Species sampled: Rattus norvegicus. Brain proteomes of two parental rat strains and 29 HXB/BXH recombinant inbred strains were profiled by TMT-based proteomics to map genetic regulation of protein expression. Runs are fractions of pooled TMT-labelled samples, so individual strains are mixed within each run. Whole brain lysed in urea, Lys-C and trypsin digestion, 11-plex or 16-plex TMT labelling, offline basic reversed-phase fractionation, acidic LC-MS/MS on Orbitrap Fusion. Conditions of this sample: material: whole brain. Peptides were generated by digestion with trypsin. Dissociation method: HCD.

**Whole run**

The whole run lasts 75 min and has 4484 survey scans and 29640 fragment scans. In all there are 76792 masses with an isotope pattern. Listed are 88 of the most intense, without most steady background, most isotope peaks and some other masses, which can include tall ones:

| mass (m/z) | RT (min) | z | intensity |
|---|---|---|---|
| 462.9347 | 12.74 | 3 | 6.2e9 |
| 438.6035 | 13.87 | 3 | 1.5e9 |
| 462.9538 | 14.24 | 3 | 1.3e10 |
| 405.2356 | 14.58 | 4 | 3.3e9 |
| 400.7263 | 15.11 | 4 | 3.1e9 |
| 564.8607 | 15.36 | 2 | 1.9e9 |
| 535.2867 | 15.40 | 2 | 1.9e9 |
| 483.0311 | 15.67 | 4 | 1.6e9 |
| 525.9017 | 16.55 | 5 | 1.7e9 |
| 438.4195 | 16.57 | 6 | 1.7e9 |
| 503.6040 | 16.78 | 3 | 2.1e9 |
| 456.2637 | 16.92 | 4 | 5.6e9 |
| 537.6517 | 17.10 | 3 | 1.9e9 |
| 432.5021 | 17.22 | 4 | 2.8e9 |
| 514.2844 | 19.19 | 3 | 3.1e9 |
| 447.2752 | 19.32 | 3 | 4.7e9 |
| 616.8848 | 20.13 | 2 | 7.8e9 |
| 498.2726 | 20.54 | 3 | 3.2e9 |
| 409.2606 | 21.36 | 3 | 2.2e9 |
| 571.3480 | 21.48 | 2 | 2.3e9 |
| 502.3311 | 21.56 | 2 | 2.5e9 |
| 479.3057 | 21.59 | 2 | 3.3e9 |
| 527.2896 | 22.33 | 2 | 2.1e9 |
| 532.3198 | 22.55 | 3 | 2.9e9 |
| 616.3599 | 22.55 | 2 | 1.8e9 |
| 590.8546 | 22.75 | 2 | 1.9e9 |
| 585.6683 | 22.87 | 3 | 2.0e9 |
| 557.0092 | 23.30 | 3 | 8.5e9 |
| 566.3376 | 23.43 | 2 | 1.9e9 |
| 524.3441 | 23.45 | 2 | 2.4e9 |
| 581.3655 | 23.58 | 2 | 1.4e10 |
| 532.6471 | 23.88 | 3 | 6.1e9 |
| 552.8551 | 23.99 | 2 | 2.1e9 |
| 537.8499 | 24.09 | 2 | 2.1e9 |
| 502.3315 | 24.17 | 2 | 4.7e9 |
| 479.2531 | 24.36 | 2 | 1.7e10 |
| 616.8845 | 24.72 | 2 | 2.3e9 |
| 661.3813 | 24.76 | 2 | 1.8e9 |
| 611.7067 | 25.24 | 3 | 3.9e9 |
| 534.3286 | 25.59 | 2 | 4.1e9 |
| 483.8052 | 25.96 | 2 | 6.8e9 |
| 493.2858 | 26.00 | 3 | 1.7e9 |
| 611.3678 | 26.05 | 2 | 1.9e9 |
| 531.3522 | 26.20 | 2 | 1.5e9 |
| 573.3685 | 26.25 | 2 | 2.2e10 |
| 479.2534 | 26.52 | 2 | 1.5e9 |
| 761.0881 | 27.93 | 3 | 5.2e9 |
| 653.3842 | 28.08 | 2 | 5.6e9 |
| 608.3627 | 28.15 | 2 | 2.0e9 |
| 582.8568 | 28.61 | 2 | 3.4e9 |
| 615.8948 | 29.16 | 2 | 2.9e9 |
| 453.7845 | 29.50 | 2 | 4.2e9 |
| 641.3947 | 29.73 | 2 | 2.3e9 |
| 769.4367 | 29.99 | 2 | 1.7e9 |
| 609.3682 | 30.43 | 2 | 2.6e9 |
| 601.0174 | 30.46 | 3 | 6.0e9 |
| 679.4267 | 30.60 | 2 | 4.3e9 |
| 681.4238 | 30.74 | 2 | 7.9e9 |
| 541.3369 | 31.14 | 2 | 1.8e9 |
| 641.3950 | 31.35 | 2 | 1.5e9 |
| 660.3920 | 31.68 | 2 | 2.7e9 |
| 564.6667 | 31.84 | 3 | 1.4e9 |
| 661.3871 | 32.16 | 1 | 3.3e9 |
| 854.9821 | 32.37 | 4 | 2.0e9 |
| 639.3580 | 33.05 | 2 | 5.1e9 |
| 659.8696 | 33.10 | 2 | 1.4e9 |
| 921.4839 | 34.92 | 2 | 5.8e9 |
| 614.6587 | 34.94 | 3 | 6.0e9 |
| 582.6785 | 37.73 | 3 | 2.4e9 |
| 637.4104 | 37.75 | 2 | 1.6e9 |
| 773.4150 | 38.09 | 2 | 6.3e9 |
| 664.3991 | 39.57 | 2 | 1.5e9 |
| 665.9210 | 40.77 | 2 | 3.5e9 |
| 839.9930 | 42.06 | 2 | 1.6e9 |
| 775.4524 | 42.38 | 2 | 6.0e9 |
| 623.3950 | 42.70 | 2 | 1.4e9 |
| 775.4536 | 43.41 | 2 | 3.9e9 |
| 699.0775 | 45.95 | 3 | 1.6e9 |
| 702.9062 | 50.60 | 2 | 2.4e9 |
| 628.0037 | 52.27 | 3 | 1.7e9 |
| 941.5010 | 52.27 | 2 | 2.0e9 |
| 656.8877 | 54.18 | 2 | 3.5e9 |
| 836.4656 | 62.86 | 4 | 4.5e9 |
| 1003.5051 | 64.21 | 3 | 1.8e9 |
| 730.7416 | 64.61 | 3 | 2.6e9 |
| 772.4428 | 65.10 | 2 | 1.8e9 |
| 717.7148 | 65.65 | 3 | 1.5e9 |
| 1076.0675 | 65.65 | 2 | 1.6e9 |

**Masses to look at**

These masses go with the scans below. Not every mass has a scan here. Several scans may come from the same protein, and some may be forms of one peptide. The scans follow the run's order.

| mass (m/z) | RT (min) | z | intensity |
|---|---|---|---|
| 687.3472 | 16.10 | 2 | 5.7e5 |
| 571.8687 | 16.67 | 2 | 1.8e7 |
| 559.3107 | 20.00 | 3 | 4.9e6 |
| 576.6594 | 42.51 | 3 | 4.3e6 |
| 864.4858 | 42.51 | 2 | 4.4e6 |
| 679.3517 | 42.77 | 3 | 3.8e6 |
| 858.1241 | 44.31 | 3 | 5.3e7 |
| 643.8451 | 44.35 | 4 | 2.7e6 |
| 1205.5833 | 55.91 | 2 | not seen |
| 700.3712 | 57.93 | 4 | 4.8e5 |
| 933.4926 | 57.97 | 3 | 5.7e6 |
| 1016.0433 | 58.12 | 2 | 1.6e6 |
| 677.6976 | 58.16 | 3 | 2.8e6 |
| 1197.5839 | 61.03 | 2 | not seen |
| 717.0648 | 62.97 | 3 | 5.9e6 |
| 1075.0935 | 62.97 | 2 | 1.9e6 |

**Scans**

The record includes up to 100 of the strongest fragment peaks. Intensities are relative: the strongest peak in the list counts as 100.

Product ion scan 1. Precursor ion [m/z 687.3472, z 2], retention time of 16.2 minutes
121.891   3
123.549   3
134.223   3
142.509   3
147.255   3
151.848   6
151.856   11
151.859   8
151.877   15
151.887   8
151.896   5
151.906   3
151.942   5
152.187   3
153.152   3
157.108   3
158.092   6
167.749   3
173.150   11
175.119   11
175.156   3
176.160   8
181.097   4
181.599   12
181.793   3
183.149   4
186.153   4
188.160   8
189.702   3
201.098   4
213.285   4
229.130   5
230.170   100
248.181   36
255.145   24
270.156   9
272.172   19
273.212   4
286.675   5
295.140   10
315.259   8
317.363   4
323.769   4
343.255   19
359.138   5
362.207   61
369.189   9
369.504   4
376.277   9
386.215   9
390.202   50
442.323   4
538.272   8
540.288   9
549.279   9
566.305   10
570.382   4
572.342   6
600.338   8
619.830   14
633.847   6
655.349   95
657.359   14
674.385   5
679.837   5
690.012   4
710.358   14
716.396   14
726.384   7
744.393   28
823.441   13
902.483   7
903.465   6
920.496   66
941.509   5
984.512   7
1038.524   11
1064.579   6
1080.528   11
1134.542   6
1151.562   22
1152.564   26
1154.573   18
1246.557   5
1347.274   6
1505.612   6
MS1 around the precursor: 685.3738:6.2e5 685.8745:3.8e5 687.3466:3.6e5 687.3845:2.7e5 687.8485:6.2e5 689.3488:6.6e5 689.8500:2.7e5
Best match: [TMT6plex]-C[Carbamidomethyl]PLGSPM[Oxidation]NPR, confident, 99%
Peak identities:
y1-H2O 157.108
y1-NH3 158.092
y1 175.119
tag ion 230.170
y2-NH3 255.145
y2 272.172
int PM[Oxidation]N 359.138
a1 362.207
y3-NH3 369.189
y3 386.215
b1 390.202
y5-CH4SO 566.305
a3 572.342
b3 600.338
prec-CH4SO++ 655.349
b4 657.359
y7-CH4SO 710.358
a5 716.396
b5-H2O 726.384
b5 744.393
b6-H2O 823.441
y9-CH4SO 920.496
b8-CH4SO 1038.524

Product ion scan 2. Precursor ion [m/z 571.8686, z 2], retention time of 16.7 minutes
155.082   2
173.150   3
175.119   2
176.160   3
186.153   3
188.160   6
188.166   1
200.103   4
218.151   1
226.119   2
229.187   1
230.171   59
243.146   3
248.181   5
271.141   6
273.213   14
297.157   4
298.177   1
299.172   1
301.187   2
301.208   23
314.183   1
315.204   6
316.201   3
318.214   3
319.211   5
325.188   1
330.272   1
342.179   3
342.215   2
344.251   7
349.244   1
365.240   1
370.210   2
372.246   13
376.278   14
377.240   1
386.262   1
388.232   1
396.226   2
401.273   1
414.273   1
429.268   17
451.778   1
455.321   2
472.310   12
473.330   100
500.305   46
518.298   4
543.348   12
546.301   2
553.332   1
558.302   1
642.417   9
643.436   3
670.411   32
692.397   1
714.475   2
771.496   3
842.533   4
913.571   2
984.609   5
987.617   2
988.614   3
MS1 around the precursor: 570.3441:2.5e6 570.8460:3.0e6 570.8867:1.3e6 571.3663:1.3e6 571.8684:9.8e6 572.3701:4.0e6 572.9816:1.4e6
Best match: [TMT6plex]-AAGAAVPK[TMT6plex], likely, 80%; alternatively something else, unlikely, 20%
Peak identities:
int AGA 200.103
tag ion 230.171
int AGAA 271.141
a1 273.213
int GAAV 299.172
b1 301.208
a2 344.251
b2 372.246
y1 376.278
a3 401.273
b3 429.268
y2-H2O 455.321
a4 472.310
y2 473.330
b4 500.305
b5-H2O 553.332
a6 642.417
y4 643.436
b6 670.411
y5 714.475
y6 771.496
y7 842.533

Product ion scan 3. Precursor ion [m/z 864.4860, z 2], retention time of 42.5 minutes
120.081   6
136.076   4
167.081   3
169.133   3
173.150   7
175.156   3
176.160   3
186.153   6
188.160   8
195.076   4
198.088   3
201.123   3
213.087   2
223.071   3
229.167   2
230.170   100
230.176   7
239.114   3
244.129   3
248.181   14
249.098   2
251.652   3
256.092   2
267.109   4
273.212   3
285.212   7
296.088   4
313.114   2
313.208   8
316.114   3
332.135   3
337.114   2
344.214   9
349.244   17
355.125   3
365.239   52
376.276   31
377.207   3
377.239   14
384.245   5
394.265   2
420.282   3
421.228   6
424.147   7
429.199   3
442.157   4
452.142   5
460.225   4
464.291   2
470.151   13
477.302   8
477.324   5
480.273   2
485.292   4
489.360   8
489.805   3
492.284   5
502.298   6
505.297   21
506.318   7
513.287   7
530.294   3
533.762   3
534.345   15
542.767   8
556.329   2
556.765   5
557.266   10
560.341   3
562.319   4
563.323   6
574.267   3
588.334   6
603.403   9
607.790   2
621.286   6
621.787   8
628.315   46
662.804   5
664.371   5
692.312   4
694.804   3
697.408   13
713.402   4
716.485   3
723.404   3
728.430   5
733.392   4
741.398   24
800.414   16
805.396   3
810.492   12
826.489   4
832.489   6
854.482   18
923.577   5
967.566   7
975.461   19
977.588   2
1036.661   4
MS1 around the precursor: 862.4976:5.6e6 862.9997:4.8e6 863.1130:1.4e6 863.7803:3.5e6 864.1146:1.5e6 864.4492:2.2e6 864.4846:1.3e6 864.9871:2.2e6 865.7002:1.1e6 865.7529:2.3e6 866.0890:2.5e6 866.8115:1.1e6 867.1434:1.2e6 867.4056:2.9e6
Best match: [TMT6plex]-M[Oxidation]AEDLILYGTK[TMT6plex], probable, 90%
Peak identities:
Imm-Y 136.076
tag ion 230.170
y1 376.276
b1 377.207
b2-CH4SO 384.245
y2 477.324
b3-CH4SO 513.287
y3 534.345
b4-CH4SO 628.315
b4 692.312
y4 697.408
b5-CH4SO 741.398
b5 805.396
y5 810.492
prec-CH4SO++ 832.489
b6-CH4SO 854.482
y6 923.577
b7-CH4SO 967.566
y7 1036.661

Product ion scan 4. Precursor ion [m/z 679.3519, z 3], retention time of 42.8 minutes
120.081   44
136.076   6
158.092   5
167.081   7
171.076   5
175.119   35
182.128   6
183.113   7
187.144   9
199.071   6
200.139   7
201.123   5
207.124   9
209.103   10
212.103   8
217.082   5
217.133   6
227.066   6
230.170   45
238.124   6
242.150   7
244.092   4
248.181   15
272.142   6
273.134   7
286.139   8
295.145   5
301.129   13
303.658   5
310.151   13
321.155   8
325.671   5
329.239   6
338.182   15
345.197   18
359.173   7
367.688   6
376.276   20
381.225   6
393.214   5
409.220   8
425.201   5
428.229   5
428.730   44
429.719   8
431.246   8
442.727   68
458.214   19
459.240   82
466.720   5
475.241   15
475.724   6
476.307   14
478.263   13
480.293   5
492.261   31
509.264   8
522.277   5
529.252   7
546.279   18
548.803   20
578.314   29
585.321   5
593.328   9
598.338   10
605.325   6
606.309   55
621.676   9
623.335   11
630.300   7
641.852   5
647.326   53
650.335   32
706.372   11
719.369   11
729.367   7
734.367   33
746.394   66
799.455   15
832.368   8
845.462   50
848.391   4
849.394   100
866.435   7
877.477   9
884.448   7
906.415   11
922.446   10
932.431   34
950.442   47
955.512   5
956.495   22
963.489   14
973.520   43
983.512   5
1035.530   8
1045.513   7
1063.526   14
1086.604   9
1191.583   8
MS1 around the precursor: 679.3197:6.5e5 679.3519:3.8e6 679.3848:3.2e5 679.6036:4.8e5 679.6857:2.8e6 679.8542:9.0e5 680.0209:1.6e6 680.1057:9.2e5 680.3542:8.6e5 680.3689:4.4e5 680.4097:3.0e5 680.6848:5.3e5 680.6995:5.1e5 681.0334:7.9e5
Best match: [TMT6plex]-DNFQDTLQVVTAHYR, confident, 99%
Peak identities:
Imm-F 120.081
Imm-Y 136.076
y1-NH3 158.092
y1 175.119
int VT-H2O 183.113
int DT-H2O 199.071
int VT 201.123
int AH 209.103
int DT 217.082
tag ion 230.170
y3++ 238.124
int LQ 242.150
int QD 244.092
int HY-CO 273.134
int HY 301.129
int TAH 310.151
y2-NH3 321.155
y2 338.182
b1 345.197
int VTAH 409.220
a2 431.246
y3-NH3 458.214
b2 459.240
y3 475.241
y8-H2O++ 478.263
y4-NH3 529.252
y4 546.279
a3 578.314
y10-H2O++ 585.321
b3 606.309
y5-NH3 630.300
y5 647.326
a4 706.372
y6-NH3 729.367
b4 734.367
y6 746.394
b5-NH3 832.368
y7 845.462
b5 849.394
a6 922.446
b6-H2O 932.431
b6 950.442
y8-H2O 955.512
y8-NH3 956.495
y8 973.520
a7 1035.530
b7-H2O 1045.513
b7 1063.526
y9 1086.604
b8 1191.583

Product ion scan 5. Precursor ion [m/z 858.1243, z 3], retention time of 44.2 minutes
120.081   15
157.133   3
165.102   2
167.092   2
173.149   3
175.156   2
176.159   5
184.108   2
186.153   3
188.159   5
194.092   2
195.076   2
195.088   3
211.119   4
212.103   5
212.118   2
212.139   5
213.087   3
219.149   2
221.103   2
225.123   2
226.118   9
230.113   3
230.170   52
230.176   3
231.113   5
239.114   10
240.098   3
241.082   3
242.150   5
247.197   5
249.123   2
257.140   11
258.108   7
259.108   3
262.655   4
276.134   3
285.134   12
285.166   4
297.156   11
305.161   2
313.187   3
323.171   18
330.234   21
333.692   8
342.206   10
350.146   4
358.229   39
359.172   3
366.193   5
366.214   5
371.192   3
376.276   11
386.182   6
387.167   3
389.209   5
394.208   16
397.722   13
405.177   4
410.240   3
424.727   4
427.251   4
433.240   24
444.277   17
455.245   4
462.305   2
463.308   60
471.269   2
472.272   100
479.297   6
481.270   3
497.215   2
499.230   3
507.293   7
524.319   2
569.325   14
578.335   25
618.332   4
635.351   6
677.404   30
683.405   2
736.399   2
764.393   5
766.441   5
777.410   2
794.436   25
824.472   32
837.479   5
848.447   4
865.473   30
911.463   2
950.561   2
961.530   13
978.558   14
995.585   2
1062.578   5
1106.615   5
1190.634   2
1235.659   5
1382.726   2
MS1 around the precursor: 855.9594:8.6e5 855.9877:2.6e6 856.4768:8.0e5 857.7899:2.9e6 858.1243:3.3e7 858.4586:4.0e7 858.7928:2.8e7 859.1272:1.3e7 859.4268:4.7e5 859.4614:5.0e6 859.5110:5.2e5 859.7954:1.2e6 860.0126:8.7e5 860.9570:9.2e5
Best match: [TMT6plex]-QNPPQALQEFQTHFVDSK[TMT6plex], confident, 99%
Peak identities:
Imm-F 120.081
int NP-CO 184.108
int TH-CO 211.119
int NP 212.103
int TH-H2O 221.103
int PQ 226.118
int QT 230.113
tag ion 230.170
int TH 239.114
int QE-H2O 240.098
int LQ 242.150
int HF-CO 257.140
int QE 258.108
int FQ 276.134
int HF 285.134
int PQA 297.156
int QAL 313.187
int PPQ 323.171
a1 330.234
b1 358.229
int LQE 371.192
y1 376.276
int THF 386.182
int QEF-H2O 387.167
int PPQA 394.208
int QEF 405.177
int PQAL 410.240
a2 444.277
b2-NH3 455.245
y2 463.308
b2 472.272
y6++ 481.270
int HFVD 499.230
int PPQAL 507.293
b3 569.325
y3 578.335
int PPQALQ 635.351
y4 677.404
a5 766.441
b5-NH3 777.410
b5 794.436
y5 824.472
a6 837.479
b6-NH3 848.447
b6 865.473
a7 950.561
y6 961.530
b7 978.558
y7 1062.578
b8 1106.615
y8 1190.634
b9 1235.659
b10 1382.726

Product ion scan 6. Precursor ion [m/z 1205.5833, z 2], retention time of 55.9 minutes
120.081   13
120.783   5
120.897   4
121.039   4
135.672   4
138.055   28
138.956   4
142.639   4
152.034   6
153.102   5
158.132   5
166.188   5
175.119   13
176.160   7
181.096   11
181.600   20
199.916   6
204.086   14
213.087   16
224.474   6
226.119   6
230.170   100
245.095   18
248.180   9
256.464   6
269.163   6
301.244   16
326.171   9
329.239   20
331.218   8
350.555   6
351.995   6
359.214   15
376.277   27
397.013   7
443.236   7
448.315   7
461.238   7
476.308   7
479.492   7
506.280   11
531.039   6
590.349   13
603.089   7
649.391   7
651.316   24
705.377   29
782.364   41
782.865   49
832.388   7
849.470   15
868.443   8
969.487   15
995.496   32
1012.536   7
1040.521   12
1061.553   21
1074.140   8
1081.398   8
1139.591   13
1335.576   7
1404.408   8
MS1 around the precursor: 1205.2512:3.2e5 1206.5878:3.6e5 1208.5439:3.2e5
Best match: [TMT6plex]-VFNDYTAVPDLYFENAM[Oxidation]R, confident, 99%
Peak identities:
Imm-F 120.081
y1 175.119
tag ion 230.170
a1 301.244
int PDL 326.171
b1 329.239
y4-CH4SO 443.236
a2 448.315
b2 476.308
b3 590.349
b4 705.377
b5 868.443
b6 969.487
y8-CH4SO 995.496
a7 1012.536
b7 1040.521
b8 1139.591

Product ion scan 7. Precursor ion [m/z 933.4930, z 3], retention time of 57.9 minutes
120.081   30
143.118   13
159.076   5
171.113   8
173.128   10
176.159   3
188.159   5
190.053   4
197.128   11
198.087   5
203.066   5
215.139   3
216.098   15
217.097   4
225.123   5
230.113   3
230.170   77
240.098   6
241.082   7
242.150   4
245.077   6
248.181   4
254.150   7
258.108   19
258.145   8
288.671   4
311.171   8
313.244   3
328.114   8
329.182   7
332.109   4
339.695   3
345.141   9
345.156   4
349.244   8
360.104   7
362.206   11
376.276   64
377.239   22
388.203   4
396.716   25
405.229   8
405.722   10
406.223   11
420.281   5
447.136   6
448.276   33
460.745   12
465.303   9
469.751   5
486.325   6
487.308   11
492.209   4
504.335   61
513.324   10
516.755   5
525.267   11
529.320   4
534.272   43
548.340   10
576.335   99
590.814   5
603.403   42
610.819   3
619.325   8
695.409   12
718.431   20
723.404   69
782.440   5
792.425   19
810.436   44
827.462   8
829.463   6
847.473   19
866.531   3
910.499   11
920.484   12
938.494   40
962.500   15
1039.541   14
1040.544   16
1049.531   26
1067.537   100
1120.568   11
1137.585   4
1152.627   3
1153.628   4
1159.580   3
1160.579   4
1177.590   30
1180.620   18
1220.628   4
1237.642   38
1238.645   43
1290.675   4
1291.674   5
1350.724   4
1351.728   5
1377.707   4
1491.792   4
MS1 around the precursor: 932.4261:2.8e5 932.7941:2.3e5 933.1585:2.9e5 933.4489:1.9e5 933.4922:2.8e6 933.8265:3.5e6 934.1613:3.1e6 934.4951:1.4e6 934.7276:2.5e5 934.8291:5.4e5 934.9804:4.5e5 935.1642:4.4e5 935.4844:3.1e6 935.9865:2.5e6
Best match: [TMT6plex]-FAQFSQEIGLASLGASDEDVQK[TMT6plex], confident, 99%
Peak identities:
Imm-F 120.081
int IG-CO 143.118
int AS 159.076
int IG 171.113
int SQ-H2O 198.087
int SD 203.066
int SQ 216.098
int QE-CO 230.113
tag ion 230.170
int QE-H2O 240.098
int GLA 242.150
int DE 245.077
int QE 258.108
int SLG 258.145
int GLAS 329.182
int SDE 332.109
int SQE 345.141
a1 349.244
int DED 360.104
y1 376.276
b1 377.239
a2 420.281
int SDED 447.136
b2 448.276
y2-H2O 486.325
y2-NH3 487.308
int FSQE 492.209
y2 504.335
y7-NH3++ 516.755
y7++ 525.267
a3 548.340
b3 576.335
y3 603.403
a4 695.409
y4 718.431
b4 723.404
a5 782.440
b5-H2O 792.425
b5 810.436
y5-H2O 829.463
y5 847.473
a6 910.499
b6-H2O 920.484
b6 938.494
y6 962.500
a7 1039.541
a7 M+1 1040.544
y7 1049.531
b7 1067.537
y8 1120.568
a8 1152.627
a8 M+1 1153.628
y9-H2O 1159.580
y9-H2O M+1 1160.579
y9 1177.590
b8 1180.620
b9 1237.642
b9 M+1 1238.645
y10 1290.675
y10 M+1 1291.674
b10 1350.724
b10 M+1 1351.728
y11 1377.707

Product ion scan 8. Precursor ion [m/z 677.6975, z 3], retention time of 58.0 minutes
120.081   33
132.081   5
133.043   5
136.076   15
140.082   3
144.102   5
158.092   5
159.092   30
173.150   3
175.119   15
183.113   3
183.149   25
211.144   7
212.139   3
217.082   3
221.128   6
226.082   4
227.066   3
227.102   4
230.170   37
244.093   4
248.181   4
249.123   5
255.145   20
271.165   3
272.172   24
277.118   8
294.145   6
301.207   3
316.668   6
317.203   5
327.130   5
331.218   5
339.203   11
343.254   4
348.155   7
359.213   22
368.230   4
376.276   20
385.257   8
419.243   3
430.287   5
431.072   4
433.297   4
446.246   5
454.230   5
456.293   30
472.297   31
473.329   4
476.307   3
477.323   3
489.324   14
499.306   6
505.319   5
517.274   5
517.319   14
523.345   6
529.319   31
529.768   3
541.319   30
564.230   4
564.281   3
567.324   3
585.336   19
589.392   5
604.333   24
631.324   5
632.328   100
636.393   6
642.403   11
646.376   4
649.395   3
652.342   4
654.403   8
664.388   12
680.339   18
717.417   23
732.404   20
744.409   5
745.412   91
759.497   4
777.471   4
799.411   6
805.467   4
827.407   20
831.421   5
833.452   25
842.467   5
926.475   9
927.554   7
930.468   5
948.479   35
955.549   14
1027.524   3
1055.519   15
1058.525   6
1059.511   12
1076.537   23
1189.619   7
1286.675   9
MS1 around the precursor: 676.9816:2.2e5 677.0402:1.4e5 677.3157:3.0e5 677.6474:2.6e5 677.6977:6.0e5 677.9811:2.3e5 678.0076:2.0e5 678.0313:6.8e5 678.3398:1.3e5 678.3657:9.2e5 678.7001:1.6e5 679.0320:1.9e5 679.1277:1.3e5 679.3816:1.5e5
Best match: [TMT6plex]-ELC[Carbamidomethyl]LPLQDTFEALPR, confident, 99%
Peak identities:
Imm-F 120.081
Imm-C(cam) 133.043
y1-NH3 158.092
y1 175.119
int LP-CO 183.149
int LP 211.144
int DT 217.082
int TF-CO 221.128
tag ion 230.170
int QD 244.093
int TF 249.123
y2-NH3 255.145
y2 272.172
int FE 277.118
a1 331.218
int PLQ 339.203
int FEA 348.155
b1 359.213
y3-NH3 368.230
y3 385.257
int PLQD 454.230
y4 456.293
b2 472.297
y9-H2O++ 529.768
y5-H2O 567.324
y5 585.336
a3 604.333
b3 632.328
a4 717.417
y6 732.404
b4 745.412
y7 833.452
b5 842.467
a6 927.554
y8-H2O 930.468
y8 948.479
b6 955.549
y9-H2O 1058.525
y9-NH3 1059.511
y9 1076.537
y10 1189.619
y11 1286.675

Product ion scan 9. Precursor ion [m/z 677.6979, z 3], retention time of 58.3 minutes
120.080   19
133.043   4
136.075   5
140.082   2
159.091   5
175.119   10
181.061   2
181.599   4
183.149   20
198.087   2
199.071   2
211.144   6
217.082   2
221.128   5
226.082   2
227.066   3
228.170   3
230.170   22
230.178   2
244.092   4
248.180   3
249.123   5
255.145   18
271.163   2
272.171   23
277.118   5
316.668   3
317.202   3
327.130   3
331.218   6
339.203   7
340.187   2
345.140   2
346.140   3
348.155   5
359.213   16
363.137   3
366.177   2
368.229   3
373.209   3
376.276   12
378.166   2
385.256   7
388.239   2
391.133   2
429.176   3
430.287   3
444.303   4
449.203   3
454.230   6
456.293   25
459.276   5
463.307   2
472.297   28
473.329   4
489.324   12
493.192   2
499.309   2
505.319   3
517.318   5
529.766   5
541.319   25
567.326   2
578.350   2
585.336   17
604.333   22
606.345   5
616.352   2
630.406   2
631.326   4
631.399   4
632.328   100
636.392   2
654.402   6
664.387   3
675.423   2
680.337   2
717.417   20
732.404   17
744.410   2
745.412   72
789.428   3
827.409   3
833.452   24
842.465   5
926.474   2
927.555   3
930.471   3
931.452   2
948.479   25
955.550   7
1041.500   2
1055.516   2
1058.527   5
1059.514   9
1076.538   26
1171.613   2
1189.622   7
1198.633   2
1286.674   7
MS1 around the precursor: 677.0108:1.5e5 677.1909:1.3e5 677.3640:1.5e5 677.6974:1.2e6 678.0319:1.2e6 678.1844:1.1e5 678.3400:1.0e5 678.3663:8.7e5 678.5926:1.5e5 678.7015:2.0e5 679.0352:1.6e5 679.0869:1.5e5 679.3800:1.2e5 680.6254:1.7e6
The same precursor as scan 8 and at about the same time. The peaks in common include that scan's y4, y5, y6, y7, y8, y9, y10 and y11.
Best match: [TMT6plex]-ELC[Carbamidomethyl]LPLQDTFEALPR, confident, 99%
Peak identities:
Imm-F 120.080
Imm-C(cam) 133.043
y1 175.119
int LP-CO 183.149
int DT-H2O 199.071
int LP 211.144
int DT 217.082
int TF-CO 221.128
tag ion 230.170
int QD 244.092
int TF 249.123
y2-NH3 255.145
y2 272.171
int FE 277.118
int QDT-H2O 327.130
a1 331.218
int PLQ 339.203
int QDT 345.140
int FEA 348.155
b1 359.213
y3-NH3 368.229
int TFE 378.166
y3 385.256
a2 444.303
int TFEA 449.203
int PLQD 454.230
y4 456.293
b2 472.297
int DTFE 493.192
y9-H2O++ 529.766
y5-H2O 567.326
y5 585.336
a3 604.333
b3 632.328
a4 717.417
y6 732.404
b4 745.412
y7 833.452
b5 842.465
a6 927.555
y8-H2O 930.471
y8-NH3 931.452
y8 948.479
b6 955.550
y9-H2O 1058.527
y9-NH3 1059.514
y9 1076.538
y10-H2O 1171.613
y10 1189.622
b8 1198.633
y11 1286.674

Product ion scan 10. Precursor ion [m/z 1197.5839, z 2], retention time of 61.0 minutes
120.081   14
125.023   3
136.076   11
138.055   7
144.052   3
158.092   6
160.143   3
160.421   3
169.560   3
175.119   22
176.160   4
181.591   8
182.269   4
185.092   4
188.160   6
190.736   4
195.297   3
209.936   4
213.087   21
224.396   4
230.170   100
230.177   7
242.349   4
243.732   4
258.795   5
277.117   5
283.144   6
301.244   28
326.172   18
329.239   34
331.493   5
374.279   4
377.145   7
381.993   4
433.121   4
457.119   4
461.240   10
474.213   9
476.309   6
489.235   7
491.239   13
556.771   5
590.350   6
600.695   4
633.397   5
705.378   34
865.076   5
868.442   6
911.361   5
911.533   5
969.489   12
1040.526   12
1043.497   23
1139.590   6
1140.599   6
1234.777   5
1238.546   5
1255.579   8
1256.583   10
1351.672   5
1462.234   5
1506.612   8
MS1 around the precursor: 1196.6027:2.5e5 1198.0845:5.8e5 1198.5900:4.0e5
Against scan 6, the neutral mass is about 16.00 Da lighter. Shared peaks include scan 6's b2, b3, b4, b5, b6, b7, b8 and y1.
Best match: [TMT6plex]-VFNDYTAVPDLYFENAMR, confident, 99%
Peak identities:
Imm-F 120.081
Imm-Y 136.076
y1-NH3 158.092
y1 175.119
int PD-CO 185.092
int PD 213.087
tag ion 230.170
int FE 277.117
a1 301.244
int PDL 326.172
b1 329.239
int FND 377.145
y4-NH3 474.213
b2 476.309
int PDLY 489.235
y4 491.239
b3 590.350
b4 705.378
b5 868.442
b6 969.489
b7 1040.526
y8 1043.497
b8 1139.590
b8 M+1 1140.599
y10-NH3 1238.546
y10 1255.579
y10 M+1 1256.583
b10 1351.672

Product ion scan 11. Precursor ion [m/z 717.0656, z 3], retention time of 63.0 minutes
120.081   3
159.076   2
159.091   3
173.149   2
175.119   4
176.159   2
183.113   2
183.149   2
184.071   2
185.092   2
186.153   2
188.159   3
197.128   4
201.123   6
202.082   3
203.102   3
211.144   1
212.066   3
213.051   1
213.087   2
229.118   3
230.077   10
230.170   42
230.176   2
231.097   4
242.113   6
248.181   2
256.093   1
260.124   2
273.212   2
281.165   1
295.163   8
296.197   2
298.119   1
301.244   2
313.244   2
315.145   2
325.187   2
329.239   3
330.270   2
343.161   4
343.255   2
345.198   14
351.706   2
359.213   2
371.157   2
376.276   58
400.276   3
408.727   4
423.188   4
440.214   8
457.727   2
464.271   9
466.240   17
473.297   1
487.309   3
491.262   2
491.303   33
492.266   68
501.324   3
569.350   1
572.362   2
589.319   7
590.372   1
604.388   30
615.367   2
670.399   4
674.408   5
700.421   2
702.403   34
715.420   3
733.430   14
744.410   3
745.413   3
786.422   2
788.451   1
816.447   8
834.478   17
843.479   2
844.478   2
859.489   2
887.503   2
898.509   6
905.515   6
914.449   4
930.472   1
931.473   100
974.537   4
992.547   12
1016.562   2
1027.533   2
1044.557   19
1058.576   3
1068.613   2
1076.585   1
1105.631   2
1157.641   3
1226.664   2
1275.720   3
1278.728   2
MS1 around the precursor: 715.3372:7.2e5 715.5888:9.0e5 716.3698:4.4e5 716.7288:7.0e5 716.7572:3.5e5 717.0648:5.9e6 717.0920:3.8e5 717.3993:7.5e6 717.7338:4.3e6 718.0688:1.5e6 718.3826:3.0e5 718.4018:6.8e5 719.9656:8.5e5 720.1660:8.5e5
Best match: [TMT6plex]-DFPLNDLLSATELDK[TMT6plex], confident, 99%
Peak identities:
Imm-F 120.081
int SA 159.076
int LS-H2O 183.113
int PL-CO 183.149
int LS 201.123
int ND-CO 202.082
int TE-CO 203.102
int PL 211.144
int TE-H2O 213.087
int DL 229.118
int ND 230.077
tag ion 230.170
int TE 231.097
int SAT-H2O 242.113
int SAT 260.124
int PLN 325.187
int LND 343.161
b1 345.198
y1 376.276
int PLND 440.214
a2 464.271
y2-H2O 473.297
y2 491.303
b2 492.266
b3 589.319
y3 604.388
a4 674.408
b4 702.403
y4-H2O 715.420
y4 733.430
a5 788.451
b5 816.447
y5 834.478
y6-H2O 887.503
y6 905.515
b6-NH3 914.449
b6 931.473
y7-H2O 974.537
y7 992.547
a7 1016.562
b7-NH3 1027.533
b7 1044.557
y8 1105.631
b8 1157.641
b9-H2O 1226.664

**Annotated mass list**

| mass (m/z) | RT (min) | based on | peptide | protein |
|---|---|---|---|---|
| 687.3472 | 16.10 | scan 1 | [TMT6plex]-C[Carbamidomethyl]PLGSPM[Oxidation]NPR | Ece1 |
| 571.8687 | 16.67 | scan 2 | [TMT6plex]-AAGAAVPK[TMT6plex] (uncertain) | - |
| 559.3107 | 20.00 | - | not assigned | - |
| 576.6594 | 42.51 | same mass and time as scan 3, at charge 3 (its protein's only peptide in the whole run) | [TMT6plex]-M[Oxidation]AEDLILYGTK[TMT6plex] | Asl (rests on one peptide) |
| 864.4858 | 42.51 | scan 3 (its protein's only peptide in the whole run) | [TMT6plex]-M[Oxidation]AEDLILYGTK[TMT6plex] | Asl (rests on one peptide) |
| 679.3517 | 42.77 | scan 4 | [TMT6plex]-DNFQDTLQVVTAHYR | Ece1 |
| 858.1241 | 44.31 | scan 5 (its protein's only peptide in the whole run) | [TMT6plex]-QNPPQALQEFQTHFVDSK[TMT6plex] | Them4 (rests on one peptide) |
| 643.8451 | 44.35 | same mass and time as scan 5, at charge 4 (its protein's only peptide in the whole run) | [TMT6plex]-QNPPQALQEFQTHFVDSK[TMT6plex] | Them4 (rests on one peptide) |
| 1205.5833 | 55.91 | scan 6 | [TMT6plex]-VFNDYTAVPDLYFENAM[Oxidation]R | Ece1 |
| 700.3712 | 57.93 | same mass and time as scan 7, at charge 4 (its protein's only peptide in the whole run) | [TMT6plex]-FAQFSQEIGLASLGASDEDVQK[TMT6plex] | Tph2 (rests on one peptide) |
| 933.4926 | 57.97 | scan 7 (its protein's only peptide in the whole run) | [TMT6plex]-FAQFSQEIGLASLGASDEDVQK[TMT6plex] | Tph2 (rests on one peptide) |
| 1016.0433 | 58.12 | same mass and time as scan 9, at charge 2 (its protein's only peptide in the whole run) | [TMT6plex]-ELC[Carbamidomethyl]LPLQDTFEALPR | Cnst (rests on one peptide) |
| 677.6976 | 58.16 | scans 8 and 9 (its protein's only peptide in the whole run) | [TMT6plex]-ELC[Carbamidomethyl]LPLQDTFEALPR | Cnst (rests on one peptide) |
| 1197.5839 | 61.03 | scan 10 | [TMT6plex]-VFNDYTAVPDLYFENAMR | Ece1 |
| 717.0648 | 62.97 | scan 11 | [TMT6plex]-DFPLNDLLSATELDK[TMT6plex] | Dync1h1 |
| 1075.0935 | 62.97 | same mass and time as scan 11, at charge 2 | [TMT6plex]-DFPLNDLLSATELDK[TMT6plex] | Dync1h1 |

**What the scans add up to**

- Scans 1, 4, 6 and 10: 3 peptides of Endothelin-converting enzyme 1 (Ece1, P42893). These scans cover residues 210-224, 511-528 and 747-756 of its 762 residues.